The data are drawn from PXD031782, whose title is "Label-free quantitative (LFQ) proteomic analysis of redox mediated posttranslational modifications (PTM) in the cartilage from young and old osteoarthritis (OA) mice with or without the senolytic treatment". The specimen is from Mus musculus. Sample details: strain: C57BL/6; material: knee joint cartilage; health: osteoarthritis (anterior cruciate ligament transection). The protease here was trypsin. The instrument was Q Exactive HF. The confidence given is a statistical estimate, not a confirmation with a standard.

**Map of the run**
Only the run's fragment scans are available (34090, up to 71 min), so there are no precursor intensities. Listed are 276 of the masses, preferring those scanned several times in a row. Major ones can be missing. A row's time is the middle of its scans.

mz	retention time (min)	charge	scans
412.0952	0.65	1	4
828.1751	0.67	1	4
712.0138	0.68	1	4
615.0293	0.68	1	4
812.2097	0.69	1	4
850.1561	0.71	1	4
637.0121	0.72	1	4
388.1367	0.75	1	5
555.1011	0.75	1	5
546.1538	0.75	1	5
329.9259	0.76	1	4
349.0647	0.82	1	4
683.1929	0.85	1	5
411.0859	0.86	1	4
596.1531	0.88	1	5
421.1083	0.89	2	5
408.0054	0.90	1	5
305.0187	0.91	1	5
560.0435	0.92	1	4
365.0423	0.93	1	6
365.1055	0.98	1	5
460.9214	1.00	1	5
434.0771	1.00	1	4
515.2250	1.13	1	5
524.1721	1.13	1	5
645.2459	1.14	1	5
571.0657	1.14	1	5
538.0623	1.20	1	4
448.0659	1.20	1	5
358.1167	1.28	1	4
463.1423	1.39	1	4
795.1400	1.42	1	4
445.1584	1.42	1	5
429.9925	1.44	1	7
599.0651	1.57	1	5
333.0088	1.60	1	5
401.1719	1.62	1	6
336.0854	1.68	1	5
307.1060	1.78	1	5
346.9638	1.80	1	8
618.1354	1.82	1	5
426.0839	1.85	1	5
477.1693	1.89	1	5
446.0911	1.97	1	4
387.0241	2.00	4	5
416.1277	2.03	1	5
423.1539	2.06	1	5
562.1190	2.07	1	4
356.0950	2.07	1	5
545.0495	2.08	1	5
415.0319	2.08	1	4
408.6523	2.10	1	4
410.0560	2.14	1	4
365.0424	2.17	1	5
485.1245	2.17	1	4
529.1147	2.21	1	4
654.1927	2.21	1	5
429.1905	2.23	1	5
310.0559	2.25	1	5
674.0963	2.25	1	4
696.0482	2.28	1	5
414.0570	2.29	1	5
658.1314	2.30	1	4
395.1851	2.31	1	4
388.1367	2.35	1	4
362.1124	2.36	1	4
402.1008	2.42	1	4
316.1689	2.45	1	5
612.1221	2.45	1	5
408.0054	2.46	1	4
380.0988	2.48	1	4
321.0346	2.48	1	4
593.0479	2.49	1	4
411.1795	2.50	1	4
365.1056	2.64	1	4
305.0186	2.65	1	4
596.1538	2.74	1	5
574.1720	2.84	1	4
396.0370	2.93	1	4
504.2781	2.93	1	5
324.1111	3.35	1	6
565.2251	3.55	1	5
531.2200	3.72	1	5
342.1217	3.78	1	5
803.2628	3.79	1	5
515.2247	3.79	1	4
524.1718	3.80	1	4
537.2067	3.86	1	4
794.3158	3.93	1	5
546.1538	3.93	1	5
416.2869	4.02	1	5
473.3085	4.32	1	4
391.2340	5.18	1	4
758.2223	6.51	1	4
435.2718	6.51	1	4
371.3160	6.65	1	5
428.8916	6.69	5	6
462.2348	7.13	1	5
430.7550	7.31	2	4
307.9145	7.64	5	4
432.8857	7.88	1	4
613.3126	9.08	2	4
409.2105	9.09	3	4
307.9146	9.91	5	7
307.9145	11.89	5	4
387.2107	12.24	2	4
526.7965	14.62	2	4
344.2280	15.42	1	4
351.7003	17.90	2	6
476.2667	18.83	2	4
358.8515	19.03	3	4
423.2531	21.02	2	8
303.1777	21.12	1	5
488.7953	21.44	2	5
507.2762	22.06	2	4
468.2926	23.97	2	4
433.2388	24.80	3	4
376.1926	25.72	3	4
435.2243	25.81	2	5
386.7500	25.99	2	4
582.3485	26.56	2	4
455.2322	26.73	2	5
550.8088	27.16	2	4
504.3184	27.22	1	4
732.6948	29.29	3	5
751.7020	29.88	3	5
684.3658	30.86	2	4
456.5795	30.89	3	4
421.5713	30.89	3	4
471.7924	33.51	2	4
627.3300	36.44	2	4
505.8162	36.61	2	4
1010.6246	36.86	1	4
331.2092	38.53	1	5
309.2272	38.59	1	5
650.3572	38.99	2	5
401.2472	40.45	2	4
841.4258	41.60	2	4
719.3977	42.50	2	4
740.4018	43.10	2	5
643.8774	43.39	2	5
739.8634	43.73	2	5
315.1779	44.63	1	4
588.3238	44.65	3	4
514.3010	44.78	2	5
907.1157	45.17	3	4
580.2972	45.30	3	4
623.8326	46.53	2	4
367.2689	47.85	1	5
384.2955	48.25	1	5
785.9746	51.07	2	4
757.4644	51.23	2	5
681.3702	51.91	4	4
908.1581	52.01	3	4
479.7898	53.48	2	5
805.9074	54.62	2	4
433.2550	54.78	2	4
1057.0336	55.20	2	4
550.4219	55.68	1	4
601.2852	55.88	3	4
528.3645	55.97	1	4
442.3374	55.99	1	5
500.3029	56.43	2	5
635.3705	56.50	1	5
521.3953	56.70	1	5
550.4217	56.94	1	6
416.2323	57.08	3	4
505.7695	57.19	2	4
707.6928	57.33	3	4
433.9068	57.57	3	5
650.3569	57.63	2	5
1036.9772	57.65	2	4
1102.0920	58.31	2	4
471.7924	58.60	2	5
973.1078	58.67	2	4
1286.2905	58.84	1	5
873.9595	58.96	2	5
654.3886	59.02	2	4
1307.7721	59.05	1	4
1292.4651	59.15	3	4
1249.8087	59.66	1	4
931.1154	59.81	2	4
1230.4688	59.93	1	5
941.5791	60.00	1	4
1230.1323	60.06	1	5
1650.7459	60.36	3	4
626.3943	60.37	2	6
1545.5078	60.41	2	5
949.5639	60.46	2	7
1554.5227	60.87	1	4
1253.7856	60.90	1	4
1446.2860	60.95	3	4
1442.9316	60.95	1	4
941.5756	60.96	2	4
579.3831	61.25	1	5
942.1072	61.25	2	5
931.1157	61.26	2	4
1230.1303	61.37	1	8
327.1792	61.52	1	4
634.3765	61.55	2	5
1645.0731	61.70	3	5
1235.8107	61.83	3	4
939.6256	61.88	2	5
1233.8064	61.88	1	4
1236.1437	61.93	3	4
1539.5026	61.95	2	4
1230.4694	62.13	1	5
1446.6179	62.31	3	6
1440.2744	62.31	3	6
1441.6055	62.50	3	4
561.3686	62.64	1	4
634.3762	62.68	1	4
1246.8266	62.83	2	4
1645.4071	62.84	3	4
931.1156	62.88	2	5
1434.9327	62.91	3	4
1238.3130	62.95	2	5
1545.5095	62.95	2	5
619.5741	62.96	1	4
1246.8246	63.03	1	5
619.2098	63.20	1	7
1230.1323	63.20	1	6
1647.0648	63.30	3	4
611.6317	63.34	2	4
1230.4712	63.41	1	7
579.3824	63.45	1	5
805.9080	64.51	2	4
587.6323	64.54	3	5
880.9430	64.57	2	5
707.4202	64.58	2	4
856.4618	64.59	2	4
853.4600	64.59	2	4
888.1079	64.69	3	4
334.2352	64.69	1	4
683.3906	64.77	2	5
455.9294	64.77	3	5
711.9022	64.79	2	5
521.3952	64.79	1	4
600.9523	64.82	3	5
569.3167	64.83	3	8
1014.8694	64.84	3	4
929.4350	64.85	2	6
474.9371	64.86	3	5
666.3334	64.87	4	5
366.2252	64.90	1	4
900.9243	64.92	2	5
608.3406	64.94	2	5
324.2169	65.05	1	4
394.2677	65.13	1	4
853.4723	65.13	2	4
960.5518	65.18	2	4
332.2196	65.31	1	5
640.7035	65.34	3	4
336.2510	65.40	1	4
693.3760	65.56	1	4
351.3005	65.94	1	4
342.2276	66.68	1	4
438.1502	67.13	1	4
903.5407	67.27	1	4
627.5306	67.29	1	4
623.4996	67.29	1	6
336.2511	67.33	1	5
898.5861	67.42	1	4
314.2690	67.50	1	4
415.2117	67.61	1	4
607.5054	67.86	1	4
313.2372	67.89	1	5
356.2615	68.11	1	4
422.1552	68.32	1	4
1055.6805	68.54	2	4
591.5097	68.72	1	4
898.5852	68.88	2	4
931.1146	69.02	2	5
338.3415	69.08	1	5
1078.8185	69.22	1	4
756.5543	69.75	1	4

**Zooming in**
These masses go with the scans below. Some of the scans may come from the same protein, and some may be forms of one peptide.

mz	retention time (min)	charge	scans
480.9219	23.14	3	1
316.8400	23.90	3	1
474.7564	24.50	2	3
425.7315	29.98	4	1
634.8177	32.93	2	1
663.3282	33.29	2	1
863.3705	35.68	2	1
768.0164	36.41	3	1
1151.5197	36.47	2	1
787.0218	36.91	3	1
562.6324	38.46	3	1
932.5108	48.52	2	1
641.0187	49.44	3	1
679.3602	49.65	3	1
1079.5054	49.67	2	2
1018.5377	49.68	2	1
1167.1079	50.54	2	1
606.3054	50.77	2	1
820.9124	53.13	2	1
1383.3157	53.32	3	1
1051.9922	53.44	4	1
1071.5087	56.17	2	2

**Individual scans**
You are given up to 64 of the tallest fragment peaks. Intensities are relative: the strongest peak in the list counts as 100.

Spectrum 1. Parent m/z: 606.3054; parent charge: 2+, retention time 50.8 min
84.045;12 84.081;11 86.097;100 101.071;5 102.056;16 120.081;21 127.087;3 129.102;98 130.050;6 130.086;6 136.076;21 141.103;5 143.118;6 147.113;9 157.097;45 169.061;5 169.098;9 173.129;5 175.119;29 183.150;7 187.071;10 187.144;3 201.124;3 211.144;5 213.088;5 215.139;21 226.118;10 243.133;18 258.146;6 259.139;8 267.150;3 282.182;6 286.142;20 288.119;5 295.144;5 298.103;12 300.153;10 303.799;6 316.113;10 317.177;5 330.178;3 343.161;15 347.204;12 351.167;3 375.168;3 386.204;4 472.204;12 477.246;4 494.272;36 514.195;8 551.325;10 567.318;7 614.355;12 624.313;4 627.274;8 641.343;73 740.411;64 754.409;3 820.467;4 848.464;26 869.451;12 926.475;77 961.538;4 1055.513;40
First choice: (+43.01)-LEGEVFFATR, fairly confident, 90%
Protein: Aggrecan core protein (Acan, Q61282)
Peak assignments:
mz,ion
175.12,y1
347.20,y3
494.27,y4
641.34,y5
740.41,y6
869.45,y7
926.48,y8
1055.51,y9
157.10,b1
286.14,b2
343.16,b3
472.20,b4
259.14,y2-NH3
330.18,y3-NH3
477.25,y4-NH3
624.31,y5-NH3
129.10,a1
258.15,a2
169.06,internal-EG-H2O
187.07,internal-EG
267.15,internal-FF-CO
295.14,internal-FF
298.10,internal-EGE-H2O
316.11,internal-EGE
84.05,immonium E-H2O
86.10,immonium L/I
102.06,immonium E
120.08,immonium F

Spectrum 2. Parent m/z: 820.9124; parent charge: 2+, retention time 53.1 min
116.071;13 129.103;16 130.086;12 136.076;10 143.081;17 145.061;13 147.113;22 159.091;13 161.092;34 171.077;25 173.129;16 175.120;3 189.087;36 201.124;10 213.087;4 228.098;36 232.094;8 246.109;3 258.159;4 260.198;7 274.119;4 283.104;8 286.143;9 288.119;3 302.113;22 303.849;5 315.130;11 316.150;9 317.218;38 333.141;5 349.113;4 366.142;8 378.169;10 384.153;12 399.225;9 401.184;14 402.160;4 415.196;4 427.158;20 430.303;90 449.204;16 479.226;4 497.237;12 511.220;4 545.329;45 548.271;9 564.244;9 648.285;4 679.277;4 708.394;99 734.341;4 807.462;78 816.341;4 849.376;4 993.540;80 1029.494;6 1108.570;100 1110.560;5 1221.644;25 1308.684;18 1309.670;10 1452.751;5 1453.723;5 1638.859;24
First choice: TSGSSLDWVYDLGIK, confident, 99%
Protein: Mast cell carboxypeptidase A (Cpa3, P15089)
Peak assignments:
mz,ion
147.11,y1
260.20,y2
317.22,y3
430.30,y4
545.33,y5
708.39,y6
807.46,y7
993.54,y8
1108.57,y9
1221.64,y10
1308.68,y11
1452.75,y13
189.09,b2
246.11,b3
333.14,b4
648.29,b7
129.10,y1-H2O
130.09,y1-NH3
171.08,b2-H2O
228.10,b3-H2O
315.13,b4-H2O
402.16,b5-H2O
161.09,a2
145.06,internal-SG
173.13,internal-SL-CO
201.12,internal-SL
232.09,internal-SGS
274.12,internal-DW-CO
302.11,internal-DW
316.15,internal-SLD
378.17,internal-VYD
399.23,internal-DLGI
401.18,internal-DWV
415.20,internal-LDW
449.20,internal-YDLG
564.24,internal-DWVY
136.08,immonium Y
159.09,immonium W

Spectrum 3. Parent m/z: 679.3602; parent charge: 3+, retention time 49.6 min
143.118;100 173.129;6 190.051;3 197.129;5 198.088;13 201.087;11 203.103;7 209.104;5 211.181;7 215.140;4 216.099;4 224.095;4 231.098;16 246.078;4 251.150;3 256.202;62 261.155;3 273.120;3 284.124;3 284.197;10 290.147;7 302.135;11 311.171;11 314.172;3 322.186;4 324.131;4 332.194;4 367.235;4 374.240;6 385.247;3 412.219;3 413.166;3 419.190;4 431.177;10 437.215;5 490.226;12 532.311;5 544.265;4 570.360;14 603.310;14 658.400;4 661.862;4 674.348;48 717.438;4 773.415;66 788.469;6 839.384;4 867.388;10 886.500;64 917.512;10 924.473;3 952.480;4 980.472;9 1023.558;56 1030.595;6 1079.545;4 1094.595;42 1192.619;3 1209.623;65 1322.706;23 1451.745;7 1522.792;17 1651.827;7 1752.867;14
First choice: (+57.02)-ILTEAEIDAHLVALAERD, leaning, 65%
Protein: Proteasome subunit alpha type-6 (Psma6, Q9QUM9), if the peptide is right
Peak assignments:
mz,ion
290.15,y2
419.19,y3
490.23,y4
603.31,y5
674.35,y6
773.42,y7
886.50,y8
1023.56,y9
1094.60,y10
1209.62,y11
1322.71,y12
661.86,y12(2+)
1451.75,y13
1522.79,y14
1651.83,y15
1752.87,y16
284.20,b2
385.25,b3
273.12,y2-NH3
367.24,b3-H2O
924.47,b8-H2O
143.12,a1
256.20,a2
197.13,internal-LT-H2O
201.09,internal-EA
203.10,internal-TE-CO
209.10,internal-AH
215.14,internal-LT
231.10,internal-TE
251.15,internal-HL
284.12,internal-TEA-H2O
302.14,internal-TEA
314.17,internal-AEI
322.19,internal-AHL
324.13,internal-DAH
431.18,internal-TEAE
437.22,internal-IDAH

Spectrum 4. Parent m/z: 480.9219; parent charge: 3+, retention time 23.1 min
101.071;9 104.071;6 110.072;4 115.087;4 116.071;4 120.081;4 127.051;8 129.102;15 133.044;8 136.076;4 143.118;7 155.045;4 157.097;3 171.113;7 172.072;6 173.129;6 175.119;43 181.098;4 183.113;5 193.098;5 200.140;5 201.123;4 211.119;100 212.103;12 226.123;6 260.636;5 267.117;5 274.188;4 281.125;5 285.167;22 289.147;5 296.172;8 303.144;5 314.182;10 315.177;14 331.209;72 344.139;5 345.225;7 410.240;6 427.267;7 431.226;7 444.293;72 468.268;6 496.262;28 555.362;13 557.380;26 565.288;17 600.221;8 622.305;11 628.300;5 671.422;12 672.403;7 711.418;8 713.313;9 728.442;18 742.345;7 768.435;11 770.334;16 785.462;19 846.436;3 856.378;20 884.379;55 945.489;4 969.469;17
First choice: (+57.02)-ARPNC(+57.02)GGNLLGVR, leaning, 75%
Protein: Aggrecan core protein (Acan, Q61282), if the peptide is right
Peak assignments:
mz,ion
175.12,y1
274.19,y2
331.21,y3
444.29,y4
557.38,y5
671.42,y6
728.44,y7
785.46,y8
945.49,y9
285.17,b2
496.26,b4
713.31,b6
770.33,b7
884.38,b8
314.18,y3-NH3
427.27,y4-NH3
711.42,y7-NH3
768.44,y8-NH3
101.07,a1
468.27,a4
742.35,a7
129.10,internal-GV-CO
143.12,internal-LG-CO
157.10,internal-GV
171.11,internal-LG
172.07,internal-GN
212.10,internal-PN
600.22,internal-PNC(+57.02)GGN
133.04,immonium C(cam)

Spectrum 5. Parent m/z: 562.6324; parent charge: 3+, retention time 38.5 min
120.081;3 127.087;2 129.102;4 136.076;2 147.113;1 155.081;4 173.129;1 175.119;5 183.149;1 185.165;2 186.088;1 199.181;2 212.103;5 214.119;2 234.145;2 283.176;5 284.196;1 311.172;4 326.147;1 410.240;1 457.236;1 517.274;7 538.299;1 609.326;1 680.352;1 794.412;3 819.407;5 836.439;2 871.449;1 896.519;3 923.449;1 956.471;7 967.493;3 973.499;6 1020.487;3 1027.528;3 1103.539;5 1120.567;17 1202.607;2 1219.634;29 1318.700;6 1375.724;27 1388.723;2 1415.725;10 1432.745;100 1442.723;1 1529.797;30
First choice: (+43.01)-LPGGVVFHYRPGSTR, leaning, 80%
Protein: Aggrecan core protein (Acan, Q61282), if the peptide is right
Peak assignments:
mz,ion
175.12,y1
517.27,y5
836.44,y7
973.50,y8
1120.57,y9
1219.63,y10
1318.70,y11
1375.72,y12
1432.75,y13
1529.80,y14
311.17,b3
819.41,y7-NH3
956.47,y8-NH3
1103.54,y9-NH3
1202.61,y10-NH3
1415.73,y13-NH3
129.10,a1
283.18,a3
127.09,internal-PG-CO
155.08,internal-PG
212.10,internal-PGG
214.12,internal-GGV
410.24,internal-PGGVV
120.08,immonium F
136.08,immonium Y

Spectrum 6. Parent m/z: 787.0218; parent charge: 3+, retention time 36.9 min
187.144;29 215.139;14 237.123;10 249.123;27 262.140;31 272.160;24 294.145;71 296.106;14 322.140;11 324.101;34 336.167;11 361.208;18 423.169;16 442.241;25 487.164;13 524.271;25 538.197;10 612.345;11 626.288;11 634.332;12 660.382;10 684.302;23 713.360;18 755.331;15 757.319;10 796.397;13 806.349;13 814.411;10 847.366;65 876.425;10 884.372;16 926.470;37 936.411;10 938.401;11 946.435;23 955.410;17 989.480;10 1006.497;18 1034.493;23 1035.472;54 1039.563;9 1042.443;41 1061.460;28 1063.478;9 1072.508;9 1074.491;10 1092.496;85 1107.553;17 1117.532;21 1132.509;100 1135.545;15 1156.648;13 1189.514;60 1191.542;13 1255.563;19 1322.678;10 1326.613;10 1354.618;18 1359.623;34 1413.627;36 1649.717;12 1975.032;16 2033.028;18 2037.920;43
First choice: none found

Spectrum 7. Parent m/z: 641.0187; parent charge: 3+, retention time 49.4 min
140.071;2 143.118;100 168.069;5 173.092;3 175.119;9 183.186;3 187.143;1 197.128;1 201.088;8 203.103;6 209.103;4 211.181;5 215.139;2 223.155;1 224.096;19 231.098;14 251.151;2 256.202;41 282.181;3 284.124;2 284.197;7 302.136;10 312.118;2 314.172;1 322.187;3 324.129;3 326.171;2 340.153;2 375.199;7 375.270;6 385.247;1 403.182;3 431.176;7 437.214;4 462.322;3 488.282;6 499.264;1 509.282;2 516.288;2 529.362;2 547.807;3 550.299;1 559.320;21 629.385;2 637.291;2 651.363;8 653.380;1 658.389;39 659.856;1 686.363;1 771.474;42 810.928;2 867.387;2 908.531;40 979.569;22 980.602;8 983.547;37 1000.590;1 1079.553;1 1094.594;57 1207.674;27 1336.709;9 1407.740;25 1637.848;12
First choice: (+57.02)-ILTEAEIDAHLVALAER, leaning, 70%
Protein: Proteasome subunit alpha type-6 (Psma6, Q9QUM9), if the peptide is right
Peak assignments:
mz,ion
175.12,y1
375.20,y3
488.28,y4
559.32,y5
658.39,y6
771.47,y7
908.53,y8
979.57,y9
1094.59,y10
547.81,y10(2+)
1207.67,y11
1637.85,y15
284.20,b2
385.25,b3
659.86,y12-H2O(2+)
143.12,a1
256.20,a2
173.09,internal-EA-CO
187.14,internal-LT-CO
197.13,internal-LT-H2O
201.09,internal-EA
203.10,internal-TE-CO
209.10,internal-AH
215.14,internal-LT
223.16,internal-HL-CO
231.10,internal-TE
251.15,internal-HL
284.12,internal-TEA-H2O
302.14,internal-TEA
314.17,internal-AEI
322.19,internal-AHL
324.13,internal-DAH
431.18,internal-TEAE
437.21,internal-IDAH

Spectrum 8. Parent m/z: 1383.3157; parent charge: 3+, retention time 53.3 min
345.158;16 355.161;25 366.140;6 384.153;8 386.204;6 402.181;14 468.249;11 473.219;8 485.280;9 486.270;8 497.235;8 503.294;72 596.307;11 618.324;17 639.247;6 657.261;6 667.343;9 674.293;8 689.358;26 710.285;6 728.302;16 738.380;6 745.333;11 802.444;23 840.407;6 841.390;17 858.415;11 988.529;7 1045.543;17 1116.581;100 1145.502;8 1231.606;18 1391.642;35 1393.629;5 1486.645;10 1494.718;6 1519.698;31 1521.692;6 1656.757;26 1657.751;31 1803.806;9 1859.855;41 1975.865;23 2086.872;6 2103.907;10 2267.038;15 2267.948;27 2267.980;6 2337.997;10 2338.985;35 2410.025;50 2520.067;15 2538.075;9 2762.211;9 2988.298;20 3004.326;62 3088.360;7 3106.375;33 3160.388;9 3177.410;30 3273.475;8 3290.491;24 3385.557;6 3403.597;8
First choice: AC(+57.02)LQNSAIIATPEQLQAAYEDGFHQC(+57.02)DAGWLADQTVR, confident, 99%
Protein: Aggrecan core protein (Acan, Q61282)
Peak assignments:
mz,ion
503.29,y4
618.32,y5
689.36,y6
802.44,y7
988.53,y8
1045.54,y9
1116.58,y10
1231.61,y11
1391.64,y12
1519.70,y13
1656.76,y14
1803.81,y15
1975.87,y17
2267.98,y19
2338.99,y20
2410.03,y21
2538.08,y22
3106.38,y27
3177.41,y28
3290.49,y29
3403.60,y30
345.16,b3
473.22,b4
674.29,b6
745.33,b7
858.42,b8
3160.39,b29
485.28,y4-H2O
486.27,y4-NH3
2086.87,y18-H2O
2520.07,y22-H2O
2762.21,y24-NH3
2988.30,y26-NH3
3088.36,y27-H2O
3273.48,y29-NH3
3385.56,y30-H2O
657.26,b6-NH3
728.30,b7-NH3
840.41,b8-H2O
841.39,b8-NH3
355.16,internal-PEQ
386.20,internal-NSAI
402.18,internal-C(+57.02)LQ
468.25,internal-PEQL
596.31,internal-PEQLQ
667.34,internal-PEQLQA
1657.75,y14 13C

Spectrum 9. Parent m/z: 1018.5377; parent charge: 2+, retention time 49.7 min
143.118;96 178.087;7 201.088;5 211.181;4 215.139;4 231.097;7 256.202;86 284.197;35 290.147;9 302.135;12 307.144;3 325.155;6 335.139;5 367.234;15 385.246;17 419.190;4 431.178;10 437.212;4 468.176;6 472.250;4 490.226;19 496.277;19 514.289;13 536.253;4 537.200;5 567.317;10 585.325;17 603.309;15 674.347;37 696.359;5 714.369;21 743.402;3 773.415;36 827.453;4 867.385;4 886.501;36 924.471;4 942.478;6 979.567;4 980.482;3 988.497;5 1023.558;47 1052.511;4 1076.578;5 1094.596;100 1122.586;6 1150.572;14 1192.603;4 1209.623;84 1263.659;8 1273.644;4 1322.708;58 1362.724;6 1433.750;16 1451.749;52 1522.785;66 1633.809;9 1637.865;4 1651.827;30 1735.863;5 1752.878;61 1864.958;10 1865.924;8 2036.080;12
First choice: (+57.02)-ILTEAEIDAHLVALAERD, tentative, 40%
Protein: Proteasome subunit alpha type-6 (Psma6, Q9QUM9), if the peptide is right
Peak assignments:
mz,ion
290.15,y2
419.19,y3
490.23,y4
603.31,y5
674.35,y6
773.42,y7
886.50,y8
1023.56,y9
1094.60,y10
1209.62,y11
1322.71,y12
1451.75,y13
1522.79,y14
1651.83,y15
1752.88,y16
284.20,b2
385.25,b3
514.29,b4
585.33,b5
714.37,b6
827.45,b7
942.48,b8
1150.57,b10
1263.66,b11
1362.72,b12
1076.58,y10-H2O
1192.60,y11-NH3
1633.81,y15-H2O
1735.86,y16-NH3
367.23,b3-H2O
496.28,b4-H2O
567.32,b5-H2O
696.36,b6-H2O
924.47,b8-H2O
143.12,a1
256.20,a2
1122.59,a10
201.09,internal-EA
215.14,internal-LT
231.10,internal-TE
302.14,internal-TEA
431.18,internal-TEAE
437.21,internal-IDAH

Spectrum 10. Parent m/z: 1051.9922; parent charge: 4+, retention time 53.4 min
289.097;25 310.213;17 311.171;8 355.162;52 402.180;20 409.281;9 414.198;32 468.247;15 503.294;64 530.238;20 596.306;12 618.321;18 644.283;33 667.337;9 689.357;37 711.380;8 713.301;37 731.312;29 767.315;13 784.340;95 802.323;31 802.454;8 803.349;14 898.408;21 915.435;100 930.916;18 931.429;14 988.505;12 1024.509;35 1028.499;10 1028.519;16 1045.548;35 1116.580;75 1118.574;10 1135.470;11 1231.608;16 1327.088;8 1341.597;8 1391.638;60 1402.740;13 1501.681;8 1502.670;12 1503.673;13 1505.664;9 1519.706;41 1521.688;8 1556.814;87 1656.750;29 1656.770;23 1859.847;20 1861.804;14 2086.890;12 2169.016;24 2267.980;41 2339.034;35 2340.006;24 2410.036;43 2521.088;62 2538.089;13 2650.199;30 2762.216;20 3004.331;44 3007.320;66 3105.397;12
Against scan 8, this peptide measures about 57.01 Da heavier. Recurring here: that scan's y10, y11, y12, y13, y14, y19, y21 and y22. Shifted by that mass: that scan's b3 to 402.18, b4 to 530.24, b6 to 731.31, b8 to 915.44.
First choice: (+57.02)-AC(+57.02)LQNSAIIATPEQLQAAYEDGFHQC(+57.02)DAGWLADQTVR, fairly confident, 85%
Protein: Aggrecan core protein (Acan, Q61282)
Peak assignments:
mz,ion
503.29,y4
618.32,y5
689.36,y6
1045.55,y9
1116.58,y10
1231.61,y11
1391.64,y12
1519.71,y13
1656.75,y14
930.92,y16(2+)
2267.98,y19
2339.03,y20
2410.04,y21
2538.09,y22
289.10,b2
402.18,b3
530.24,b4
644.28,b5
731.31,b6
915.44,b8
1028.52,b9
1501.68,y13-H2O
1502.67,y13-NH3
2086.89,y18-H2O
2521.09,y22-NH3
2762.22,y24-NH3
713.30,b6-H2O
784.34,b7-H2O
898.41,b8-NH3
355.16,internal-PEQ
468.25,internal-PEQL
596.31,internal-PEQLQ
667.34,internal-PEQLQA
1503.67,y13-NH3 13C

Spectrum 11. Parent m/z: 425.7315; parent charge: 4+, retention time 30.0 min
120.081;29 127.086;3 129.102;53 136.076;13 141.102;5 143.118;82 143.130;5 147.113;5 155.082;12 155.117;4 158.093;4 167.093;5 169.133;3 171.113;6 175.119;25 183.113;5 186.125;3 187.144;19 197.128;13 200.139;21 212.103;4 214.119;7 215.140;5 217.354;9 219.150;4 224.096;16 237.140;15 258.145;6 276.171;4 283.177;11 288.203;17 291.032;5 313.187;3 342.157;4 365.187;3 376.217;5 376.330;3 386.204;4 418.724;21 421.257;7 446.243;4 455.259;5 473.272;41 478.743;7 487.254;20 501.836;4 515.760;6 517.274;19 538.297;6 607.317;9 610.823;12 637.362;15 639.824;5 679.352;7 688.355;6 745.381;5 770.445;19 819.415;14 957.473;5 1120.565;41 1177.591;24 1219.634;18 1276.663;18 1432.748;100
First choice: (+57.02)-LPGGVVFHYRPGSTR, leaning, 65% / LPGGVVFH(+57.02)YRPGSTR, doubtful, 5%
These differ only in where the modification sits.
Protein: Aggrecan core protein (Acan, Q61282), if the peptide is right
Peak assignments, taking the likeliest candidate:
mz,ion
175.12,y1
276.17,y2
517.27,y5
418.72,y7(2+)
487.25,y8(2+)
1120.57,y9
1219.63,y10
1432.75,y13
171.11,b1
158.09,y1-NH3
819.42,y7-NH3
478.74,y8-NH3(2+)
143.12,a1
127.09,internal-PG-CO
155.08,internal-PG
212.10,internal-PGG
214.12,internal-GGV
313.19,internal-GGVV
120.08,immonium F
136.08,immonium Y

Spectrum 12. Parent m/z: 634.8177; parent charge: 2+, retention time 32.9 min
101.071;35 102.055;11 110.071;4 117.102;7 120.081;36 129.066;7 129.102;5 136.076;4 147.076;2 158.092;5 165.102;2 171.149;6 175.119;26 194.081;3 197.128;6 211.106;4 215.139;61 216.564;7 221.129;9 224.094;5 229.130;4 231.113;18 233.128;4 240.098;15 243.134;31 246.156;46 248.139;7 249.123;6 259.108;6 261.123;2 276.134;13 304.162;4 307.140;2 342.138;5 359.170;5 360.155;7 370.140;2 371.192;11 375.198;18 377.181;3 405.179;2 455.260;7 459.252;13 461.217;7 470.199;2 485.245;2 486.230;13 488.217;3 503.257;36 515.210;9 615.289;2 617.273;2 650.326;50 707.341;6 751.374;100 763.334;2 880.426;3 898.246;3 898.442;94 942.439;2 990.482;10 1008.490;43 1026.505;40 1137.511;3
First choice: LEQFTFQEAR, confident, 99%
Protein: Aggrecan core protein (Acan, Q61282)
Peak assignments:
mz,ion
175.12,y1
246.16,y2
375.20,y3
503.26,y4
650.33,y5
751.37,y6
898.44,y7
1026.51,y8
243.13,b2
371.19,b3
158.09,y1-NH3
229.13,y2-NH3
485.25,y4-H2O
486.23,y4-NH3
880.43,y7-H2O
1008.49,y8-H2O
215.14,a2
221.13,internal-FT-CO
231.11,internal-FT-H2O
248.14,internal-QF-CO
249.12,internal-FT
276.13,internal-QF
359.17,internal-QFT-H2O
377.18,internal-QFT
405.18,internal-EQF
101.07,immonium Q
102.06,immonium E
120.08,immonium F

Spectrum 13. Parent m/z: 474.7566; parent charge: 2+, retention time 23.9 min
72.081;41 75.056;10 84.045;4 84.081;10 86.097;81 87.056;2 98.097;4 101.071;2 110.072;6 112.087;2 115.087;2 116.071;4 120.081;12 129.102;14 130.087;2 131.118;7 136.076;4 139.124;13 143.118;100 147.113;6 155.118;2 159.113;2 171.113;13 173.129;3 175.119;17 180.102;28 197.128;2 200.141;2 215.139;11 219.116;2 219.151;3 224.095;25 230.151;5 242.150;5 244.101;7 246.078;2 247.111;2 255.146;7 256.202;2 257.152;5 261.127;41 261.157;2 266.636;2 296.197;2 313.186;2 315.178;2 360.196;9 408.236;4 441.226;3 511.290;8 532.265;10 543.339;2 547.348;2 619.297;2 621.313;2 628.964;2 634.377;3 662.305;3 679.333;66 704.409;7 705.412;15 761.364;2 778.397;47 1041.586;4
First choice: GIVFH(+57.02)YR, tentative, 40%
Protein: Aggrecan core protein (Acan, Q61282), if the peptide is right
Peak assignments:
mz,ion
175.12,y1
532.27,y3
679.33,y4
778.40,y5
171.11,b2
662.31,y4-NH3
761.36,y5-NH3
143.12,a2
441.23,internal-VFH(+57.02)
72.08,immonium V
86.10,immonium L/I
110.07,immonium H
112.09,immonium R-NH3
120.08,immonium F
136.08,immonium Y

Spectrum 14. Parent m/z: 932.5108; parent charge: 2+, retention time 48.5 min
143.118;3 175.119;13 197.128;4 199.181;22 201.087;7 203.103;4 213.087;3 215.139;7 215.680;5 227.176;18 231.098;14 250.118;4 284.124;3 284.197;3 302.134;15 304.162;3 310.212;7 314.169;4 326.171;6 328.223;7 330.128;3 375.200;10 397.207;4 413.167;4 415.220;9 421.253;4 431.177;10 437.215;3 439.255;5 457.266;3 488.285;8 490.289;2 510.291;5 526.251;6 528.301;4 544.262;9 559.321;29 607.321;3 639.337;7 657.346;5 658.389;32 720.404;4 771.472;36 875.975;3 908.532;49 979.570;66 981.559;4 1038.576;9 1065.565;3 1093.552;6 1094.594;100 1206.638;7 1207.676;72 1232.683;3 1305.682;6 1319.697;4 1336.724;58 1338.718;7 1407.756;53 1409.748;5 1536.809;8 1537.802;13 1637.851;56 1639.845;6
First choice: ILTEAEIDAHLVALAER, confident, 99%
Protein: Proteasome subunit alpha type-6 (Psma6, Q9QUM9)
Peak assignments:
mz,ion
175.12,y1
304.16,y2
375.20,y3
488.29,y4
559.32,y5
658.39,y6
771.47,y7
908.53,y8
979.57,y9
490.29,y9(2+)
1094.59,y10
1207.68,y11
1336.72,y12
1407.76,y13
1536.81,y14
1637.85,y15
875.98,y16(2+)
227.18,b2
328.22,b3
457.27,b4
528.30,b5
657.35,b6
1093.55,b10
1206.64,b11
1319.70,y12-NH3
310.21,b3-H2O
439.26,b4-H2O
510.29,b5-H2O
639.34,b6-H2O
199.18,a2
1065.57,a10
197.13,internal-LT-H2O
201.09,internal-EA
203.10,internal-TE-CO
213.09,internal-TE-H2O
215.14,internal-LT
231.10,internal-TE
284.12,internal-TEA-H2O
284.20,internal-LVA
302.13,internal-TEA
314.17,internal-AEI
330.13,internal-EAE
415.22,internal-LTEA
421.25,internal-AHLV
431.18,internal-TEAE
437.22,internal-IDAH
1537.80,y14 13C

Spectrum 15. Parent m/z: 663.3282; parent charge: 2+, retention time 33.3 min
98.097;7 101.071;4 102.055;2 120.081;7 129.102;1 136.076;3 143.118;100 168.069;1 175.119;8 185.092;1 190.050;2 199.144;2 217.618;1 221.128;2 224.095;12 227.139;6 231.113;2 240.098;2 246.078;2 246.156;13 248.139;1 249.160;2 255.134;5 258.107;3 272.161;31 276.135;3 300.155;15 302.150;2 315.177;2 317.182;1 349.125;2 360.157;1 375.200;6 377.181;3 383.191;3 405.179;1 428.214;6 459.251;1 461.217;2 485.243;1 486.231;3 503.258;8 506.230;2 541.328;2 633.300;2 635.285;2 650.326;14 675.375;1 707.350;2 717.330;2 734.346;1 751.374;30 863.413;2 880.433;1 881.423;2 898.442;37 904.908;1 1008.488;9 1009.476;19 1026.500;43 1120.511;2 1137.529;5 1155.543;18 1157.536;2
Relative to scan 12, the neutral mass is about 57.02 Da heavier. The peaks in common include scan 12's y1, y2, y3, y4, y5, y6, y7 and y8. Shifted by that mass: that scan's b2 to 300.16, b3 to 428.21.
First choice: (+57.02)-LEQFTFQEAR, leaning, 80%
Protein: Aggrecan core protein (Acan, Q61282), if the peptide is right
Peak assignments:
mz,ion
175.12,y1
246.16,y2
375.20,y3
503.26,y4
650.33,y5
751.37,y6
898.44,y7
1026.50,y8
1155.54,y9
300.16,b2
428.21,b3
485.24,y4-H2O
486.23,y4-NH3
633.30,y5-NH3
734.35,y6-NH3
880.43,y7-H2O
881.42,y7-NH3
1008.49,y8-H2O
1009.48,y8-NH3
1137.53,y9-H2O
143.12,a1
272.16,a2
240.10,internal-EQ-H2O
248.14,internal-QF-CO
258.11,internal-EQ
276.14,internal-QF
377.18,internal-QFT
405.18,internal-EQF
101.07,immonium Q
102.06,immonium E
120.08,immonium F

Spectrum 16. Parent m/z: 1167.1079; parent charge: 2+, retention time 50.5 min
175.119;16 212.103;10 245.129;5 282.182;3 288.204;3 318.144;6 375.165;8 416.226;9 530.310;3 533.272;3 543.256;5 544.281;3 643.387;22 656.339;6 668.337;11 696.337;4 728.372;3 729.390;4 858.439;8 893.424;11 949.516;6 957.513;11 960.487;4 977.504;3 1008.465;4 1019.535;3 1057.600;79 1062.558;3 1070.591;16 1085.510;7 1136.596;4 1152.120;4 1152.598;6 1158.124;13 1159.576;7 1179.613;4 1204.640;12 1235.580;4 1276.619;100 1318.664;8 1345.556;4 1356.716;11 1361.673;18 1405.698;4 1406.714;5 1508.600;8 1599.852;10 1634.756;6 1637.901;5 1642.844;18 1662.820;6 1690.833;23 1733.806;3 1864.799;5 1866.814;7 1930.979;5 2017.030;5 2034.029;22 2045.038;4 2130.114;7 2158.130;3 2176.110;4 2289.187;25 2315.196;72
First choice: unidentified

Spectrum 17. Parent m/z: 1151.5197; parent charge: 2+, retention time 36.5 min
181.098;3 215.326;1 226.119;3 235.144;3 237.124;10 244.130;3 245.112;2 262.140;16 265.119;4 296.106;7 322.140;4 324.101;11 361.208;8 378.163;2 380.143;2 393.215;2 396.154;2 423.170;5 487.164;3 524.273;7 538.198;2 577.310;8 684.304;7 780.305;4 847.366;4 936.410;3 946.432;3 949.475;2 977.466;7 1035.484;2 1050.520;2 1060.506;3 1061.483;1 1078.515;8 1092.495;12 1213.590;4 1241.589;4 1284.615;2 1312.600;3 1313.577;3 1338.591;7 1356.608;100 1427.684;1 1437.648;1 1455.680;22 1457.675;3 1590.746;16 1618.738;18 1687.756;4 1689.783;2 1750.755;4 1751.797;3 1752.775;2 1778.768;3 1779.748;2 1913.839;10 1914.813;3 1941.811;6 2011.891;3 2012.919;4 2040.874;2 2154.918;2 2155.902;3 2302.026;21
First choice: TYGVRPSSETYDVYC(+57.02)YVDK, confident, 99%
Protein: Aggrecan core protein (Acan, Q61282)
Peak assignments:
mz,ion
262.14,y2
361.21,y3
524.27,y4
684.30,y5
847.37,y6
946.43,y7
265.12,b2
322.14,b3
577.31,b5
977.47,b9
1078.52,b10
1241.59,b11
1356.61,b12
1455.68,b13
1618.74,b14
1778.77,b15
244.13,y2-H2O
245.11,y2-NH3
1092.50,y18-NH3(2+)
1060.51,b10-H2O
1061.48,b10-NH3
1338.59,b12-H2O
237.12,a2
949.48,a9
1050.52,a10
1213.59,a11
1427.68,a13
1590.75,a14
2302.03,prec
296.11,internal-YC(+57.02)-CO
324.10,internal-YC(+57.02)
378.16,internal-YDV
380.14,internal-TYD
423.17,internal-VYC(+57.02)
487.16,internal-YC(+57.02)Y
538.20,internal-DVYC(+57.02)

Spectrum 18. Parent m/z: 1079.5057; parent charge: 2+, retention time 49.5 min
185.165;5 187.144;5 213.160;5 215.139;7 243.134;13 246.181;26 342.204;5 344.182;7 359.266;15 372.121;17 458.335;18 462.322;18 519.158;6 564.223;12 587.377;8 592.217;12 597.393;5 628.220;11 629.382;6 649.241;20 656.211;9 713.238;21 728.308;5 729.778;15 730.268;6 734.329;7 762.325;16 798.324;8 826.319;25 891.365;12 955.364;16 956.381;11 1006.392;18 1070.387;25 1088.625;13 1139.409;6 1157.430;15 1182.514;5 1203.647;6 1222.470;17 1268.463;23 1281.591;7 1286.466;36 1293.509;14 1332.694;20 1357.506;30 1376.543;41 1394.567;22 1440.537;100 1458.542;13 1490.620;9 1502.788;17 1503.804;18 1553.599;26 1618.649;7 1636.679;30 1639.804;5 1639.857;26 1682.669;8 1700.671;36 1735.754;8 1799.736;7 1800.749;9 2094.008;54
First choice: C(+39.99)EVM(+15.99)HGIEDSEATLEVIVK, leaning, 70%
Protein: Aggrecan core protein (Acan, Q61282), if the peptide is right
Peak assignments:
mz,ion
246.18,y2
359.27,y3
458.34,y4
587.38,y5
1088.63,y10
1203.65,y11
1332.69,y12
1502.79,y14
1639.86,y15
372.12,b3
519.16,b4
656.21,b5
713.24,b6
826.32,b7
955.36,b8
1070.39,b9
1157.43,b10
1286.47,b11
1357.51,b12
1458.54,b13
729.78,b13(2+)
1700.67,b15
1799.74,b16
592.22,b5-CH4SO
649.24,b6-CH4SO
762.33,b7-CH4SO
1006.39,b9-CH4SO
1139.41,b10-H2O
1222.47,b11-CH4SO
1268.46,b11-H2O
1293.51,b12-CH4SO
1440.54,b13-H2O
1553.60,b14-H2O
1636.68,b15-CH4SO
1682.67,b15-H2O
1735.75,b16-CH4SO
891.37,b16-H2O(2+)
628.22,a5
798.32,a7
185.17,internal-VI-CO
187.14,internal-TL-CO
213.16,internal-VI
215.14,internal-TL
243.13,internal-IE
342.20,internal-LEV
344.18,internal-TLE
1503.80,y14 13C
1800.75,b16 13C

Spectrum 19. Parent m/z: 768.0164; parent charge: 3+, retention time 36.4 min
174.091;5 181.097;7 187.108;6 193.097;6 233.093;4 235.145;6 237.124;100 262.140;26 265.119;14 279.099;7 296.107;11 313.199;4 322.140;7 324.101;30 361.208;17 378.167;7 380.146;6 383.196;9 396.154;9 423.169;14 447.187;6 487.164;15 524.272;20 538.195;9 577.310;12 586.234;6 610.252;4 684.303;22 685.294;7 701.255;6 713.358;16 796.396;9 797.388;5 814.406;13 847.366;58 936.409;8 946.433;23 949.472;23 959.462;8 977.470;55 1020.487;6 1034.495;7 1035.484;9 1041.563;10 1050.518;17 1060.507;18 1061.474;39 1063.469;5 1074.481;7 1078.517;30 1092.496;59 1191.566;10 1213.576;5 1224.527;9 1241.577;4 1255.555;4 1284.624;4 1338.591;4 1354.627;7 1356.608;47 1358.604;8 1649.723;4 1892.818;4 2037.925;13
Same neutral mass as scan 17, at another charge and at about the same time. Shared peaks include that scan's b11, b12, y2, y3, y4, y5, y6 and y7.
First choice: TYGVRPSSETYDVYC(+57.02)YVDK, confident, 99%
Protein: Aggrecan core protein (Acan, Q61282)
Peak assignments:
mz,ion
262.14,y2
361.21,y3
524.27,y4
684.30,y5
847.37,y6
946.43,y7
1224.53,y9
2037.93,y17
265.12,b2
322.14,b3
577.31,b5
977.47,b9
1078.52,b10
1241.58,b11
1356.61,b12
959.46,b9-H2O
1060.51,b10-H2O
1338.59,b12-H2O
237.12,a2
949.47,a9
1050.52,a10
279.10,internal-YD
296.11,internal-YC(+57.02)-CO
313.20,internal-GVR
324.10,internal-YC(+57.02)
378.17,internal-YDV
380.15,internal-TYD
423.17,internal-VYC(+57.02)
487.16,internal-YC(+57.02)Y
538.20,internal-DVYC(+57.02)
586.23,internal-VYC(+57.02)Y

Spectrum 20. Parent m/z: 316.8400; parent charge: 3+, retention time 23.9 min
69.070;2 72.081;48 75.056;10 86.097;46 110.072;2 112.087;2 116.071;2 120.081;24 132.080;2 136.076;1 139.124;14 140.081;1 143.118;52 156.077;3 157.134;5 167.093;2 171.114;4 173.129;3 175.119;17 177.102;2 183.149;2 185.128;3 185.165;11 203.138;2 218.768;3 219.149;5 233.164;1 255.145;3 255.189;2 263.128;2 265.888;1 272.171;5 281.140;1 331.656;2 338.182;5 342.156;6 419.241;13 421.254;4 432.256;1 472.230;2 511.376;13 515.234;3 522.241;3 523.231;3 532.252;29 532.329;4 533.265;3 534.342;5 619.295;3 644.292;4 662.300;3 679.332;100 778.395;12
First choice: GIVFH(+57.02)YR, fairly confident, 90%
Protein: Aggrecan core protein (Acan, Q61282)
Peak assignments:
mz,ion
175.12,y1
338.18,y2
532.25,y3
679.33,y4
778.40,y5
171.11,b2
515.23,y3-NH3
662.30,y4-NH3
331.66,y4-NH3(2+)
143.12,a2
342.16,internal-FH(+57.02)
72.08,immonium V
86.10,immonium L/I
110.07,immonium H
112.09,immonium R-NH3
120.08,immonium F
136.08,immonium Y

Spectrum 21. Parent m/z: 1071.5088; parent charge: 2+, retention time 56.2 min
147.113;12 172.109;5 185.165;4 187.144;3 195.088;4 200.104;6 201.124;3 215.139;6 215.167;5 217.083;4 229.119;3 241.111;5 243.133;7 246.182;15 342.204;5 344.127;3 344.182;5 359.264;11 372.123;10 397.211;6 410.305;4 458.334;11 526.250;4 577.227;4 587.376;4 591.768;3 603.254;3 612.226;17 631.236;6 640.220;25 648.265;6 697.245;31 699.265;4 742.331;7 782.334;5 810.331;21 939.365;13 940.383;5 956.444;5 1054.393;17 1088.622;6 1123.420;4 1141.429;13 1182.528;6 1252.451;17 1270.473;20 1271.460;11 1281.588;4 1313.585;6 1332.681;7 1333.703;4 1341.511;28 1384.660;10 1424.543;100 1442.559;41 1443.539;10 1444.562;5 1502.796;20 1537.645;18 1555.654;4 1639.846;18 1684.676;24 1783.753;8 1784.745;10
First choice: C(+39.99)EVMHGIEDSEATLEVIVK, leaning, 70%
Protein: Aggrecan core protein (Acan, Q61282), if the peptide is right
Peak assignments:
mz,ion
147.11,y1
246.18,y2
359.26,y3
458.33,y4
587.38,y5
1088.62,y10
1332.68,y12
1502.80,y14
1639.85,y15
372.12,b3
640.22,b5
697.25,b6
810.33,b7
939.37,b8
1054.39,b9
1141.43,b10
1270.47,b11
1341.51,b12
1442.56,b13
1555.65,b14
1684.68,b15
1783.75,b16
1123.42,b10-H2O
1252.45,b11-H2O
1424.54,b13-H2O
344.13,a3
612.23,a5
782.33,a7
187.14,internal-TL-CO
195.09,internal-HG
201.12,internal-EV-CO
215.14,internal-TL
217.08,internal-SE
229.12,internal-EV
243.13,internal-IE
342.20,internal-LEV
344.18,internal-TLE
1784.75,b16 13C

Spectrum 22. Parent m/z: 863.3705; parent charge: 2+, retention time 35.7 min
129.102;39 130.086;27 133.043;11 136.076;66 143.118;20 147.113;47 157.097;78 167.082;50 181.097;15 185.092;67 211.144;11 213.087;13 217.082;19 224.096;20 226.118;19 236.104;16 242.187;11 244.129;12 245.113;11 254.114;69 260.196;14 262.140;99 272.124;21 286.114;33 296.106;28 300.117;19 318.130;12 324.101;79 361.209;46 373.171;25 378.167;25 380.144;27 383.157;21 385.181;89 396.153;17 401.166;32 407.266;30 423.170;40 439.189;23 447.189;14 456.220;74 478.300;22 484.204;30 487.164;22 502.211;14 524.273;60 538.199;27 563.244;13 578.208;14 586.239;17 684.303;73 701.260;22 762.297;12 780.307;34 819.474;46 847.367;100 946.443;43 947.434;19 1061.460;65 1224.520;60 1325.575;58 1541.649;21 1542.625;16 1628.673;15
Against scan 17, this peptide measures about 576.30 Da lighter. The peaks in common include scan 17's y2, y3, y4, y5, y6 and y7. Moved by the same mass: that scan's b9 to 401.17 (b4 here), b10 to 502.21 (b5 here), b12 to 780.31 (b7 here).
First choice: PSSETYDVYC(+57.02)YVDK, confident, 99%
Protein: Aggrecan core protein (Acan, Q61282)
Peak assignments:
mz,ion
147.11,y1
262.14,y2
361.21,y3
524.27,y4
684.30,y5
847.37,y6
946.44,y7
1061.46,y8
1224.52,y9
1325.58,y10
1541.65,y12
1628.67,y13
185.09,b2
272.12,b3
401.17,b4
502.21,b5
780.31,b7
129.10,y1-H2O
130.09,y1-NH3
245.11,y2-NH3
167.08,b2-H2O
254.11,b3-H2O
383.16,b4-H2O
484.20,b5-H2O
762.30,b7-H2O
157.10,a2
244.13,a3
373.17,a4
217.08,internal-SE
296.11,internal-YC(+57.02)-CO
300.12,internal-SET-H2O
318.13,internal-SET
324.10,internal-YC(+57.02)
378.17,internal-YDV
380.14,internal-TYD
423.17,internal-VYC(+57.02)
487.16,internal-YC(+57.02)Y
538.20,internal-DVYC(+57.02)
133.04,immonium C(cam)
136.08,immonium Y

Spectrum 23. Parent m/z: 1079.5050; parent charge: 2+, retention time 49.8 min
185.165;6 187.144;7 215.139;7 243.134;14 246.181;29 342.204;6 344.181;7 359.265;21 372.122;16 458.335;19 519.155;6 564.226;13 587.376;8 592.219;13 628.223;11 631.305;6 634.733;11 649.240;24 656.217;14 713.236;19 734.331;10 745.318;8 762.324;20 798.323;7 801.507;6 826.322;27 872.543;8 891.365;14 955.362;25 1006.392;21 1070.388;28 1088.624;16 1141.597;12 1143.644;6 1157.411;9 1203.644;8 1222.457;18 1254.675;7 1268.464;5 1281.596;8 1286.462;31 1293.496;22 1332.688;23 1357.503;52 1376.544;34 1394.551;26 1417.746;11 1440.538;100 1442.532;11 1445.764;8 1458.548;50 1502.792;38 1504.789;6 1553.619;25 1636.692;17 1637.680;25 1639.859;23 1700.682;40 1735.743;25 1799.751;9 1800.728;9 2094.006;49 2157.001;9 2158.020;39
First choice: C(+39.99)EVM(+15.99)HGIEDSEATLEVIVK, leaning, 70%
Protein: Aggrecan core protein (Acan, Q61282), if the peptide is right
Peak assignments:
mz,ion
246.18,y2
359.27,y3
458.34,y4
587.38,y5
801.51,y7
872.54,y8
1088.62,y10
1203.64,y11
1332.69,y12
1445.76,y13
1502.79,y14
1639.86,y15
372.12,b3
519.16,b4
656.22,b5
713.24,b6
826.32,b7
955.36,b8
1070.39,b9
1157.41,b10
1286.46,b11
1357.50,b12
1458.55,b13
1700.68,b15
1799.75,b16
592.22,b5-CH4SO
649.24,b6-CH4SO
762.32,b7-CH4SO
1006.39,b9-CH4SO
1268.46,b11-H2O
634.73,b11-H2O(2+)
1293.50,b12-CH4SO
1394.55,b13-CH4SO
1440.54,b13-H2O
1553.62,b14-H2O
1735.74,b16-CH4SO
891.37,b16-H2O(2+)
628.22,a5
798.32,a7
187.14,internal-TL-CO
215.14,internal-TL
243.13,internal-IE
342.20,internal-LEV
344.18,internal-TLE

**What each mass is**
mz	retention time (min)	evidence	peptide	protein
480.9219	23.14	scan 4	(+57.02)-ARPNC(+57.02)GGNLLGVR (uncertain)	Acan, if the peptide is right
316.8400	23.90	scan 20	GIVFH(+57.02)YR	Acan
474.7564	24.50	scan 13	GIVFH(+57.02)YR (only a guess)	Acan, if the peptide is right
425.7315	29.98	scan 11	(+57.02)-LPGGVVFHYRPGSTR (uncertain)	Acan, if the peptide is right
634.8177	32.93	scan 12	LEQFTFQEAR	Acan
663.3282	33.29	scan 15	(+57.02)-LEQFTFQEAR (uncertain)	Acan, if the peptide is right
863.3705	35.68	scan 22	PSSETYDVYC(+57.02)YVDK	Acan
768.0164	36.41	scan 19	TYGVRPSSETYDVYC(+57.02)YVDK	Acan
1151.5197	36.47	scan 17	TYGVRPSSETYDVYC(+57.02)YVDK	Acan
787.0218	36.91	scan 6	unknown	-
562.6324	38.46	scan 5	(+43.01)-LPGGVVFHYRPGSTR (uncertain)	Acan, if the peptide is right
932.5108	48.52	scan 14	ILTEAEIDAHLVALAER	Psma6
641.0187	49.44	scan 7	(+57.02)-ILTEAEIDAHLVALAER (uncertain)	Psma6, if the peptide is right
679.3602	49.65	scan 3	(+57.02)-ILTEAEIDAHLVALAERD (uncertain)	Psma6, if the peptide is right
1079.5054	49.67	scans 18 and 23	C(+39.99)EVM(+15.99)HGIEDSEATLEVIVK (uncertain)	Acan, if the peptide is right
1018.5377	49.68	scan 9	(+57.02)-ILTEAEIDAHLVALAERD (only a guess)	Psma6, if the peptide is right
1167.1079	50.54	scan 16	unknown	-
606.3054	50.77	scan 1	(+43.01)-LEGEVFFATR	Acan
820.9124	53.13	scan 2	TSGSSLDWVYDLGIK	Cpa3
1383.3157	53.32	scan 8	AC(+57.02)LQNSAIIATPEQLQAAYEDGFHQC(+57.02)DAGWLADQTVR	Acan
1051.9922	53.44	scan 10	(+57.02)-AC(+57.02)LQNSAIIATPEQLQAAYEDGFHQC(+57.02)DAGWLADQTVR	Acan
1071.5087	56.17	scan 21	C(+39.99)EVMHGIEDSEATLEVIVK (uncertain)	Acan, if the peptide is right

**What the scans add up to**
- Scans 1, 8, 10, 12, 17, 19, 20 and 22: 6 peptides of Aggrecan core protein (Acan, Q61282). These scans cover residues 152-158, 174-210 and 566-604 of its 2132 residues. Scans 4, 5, 11, 13, 15, 18, 21 and 23 may belong here too.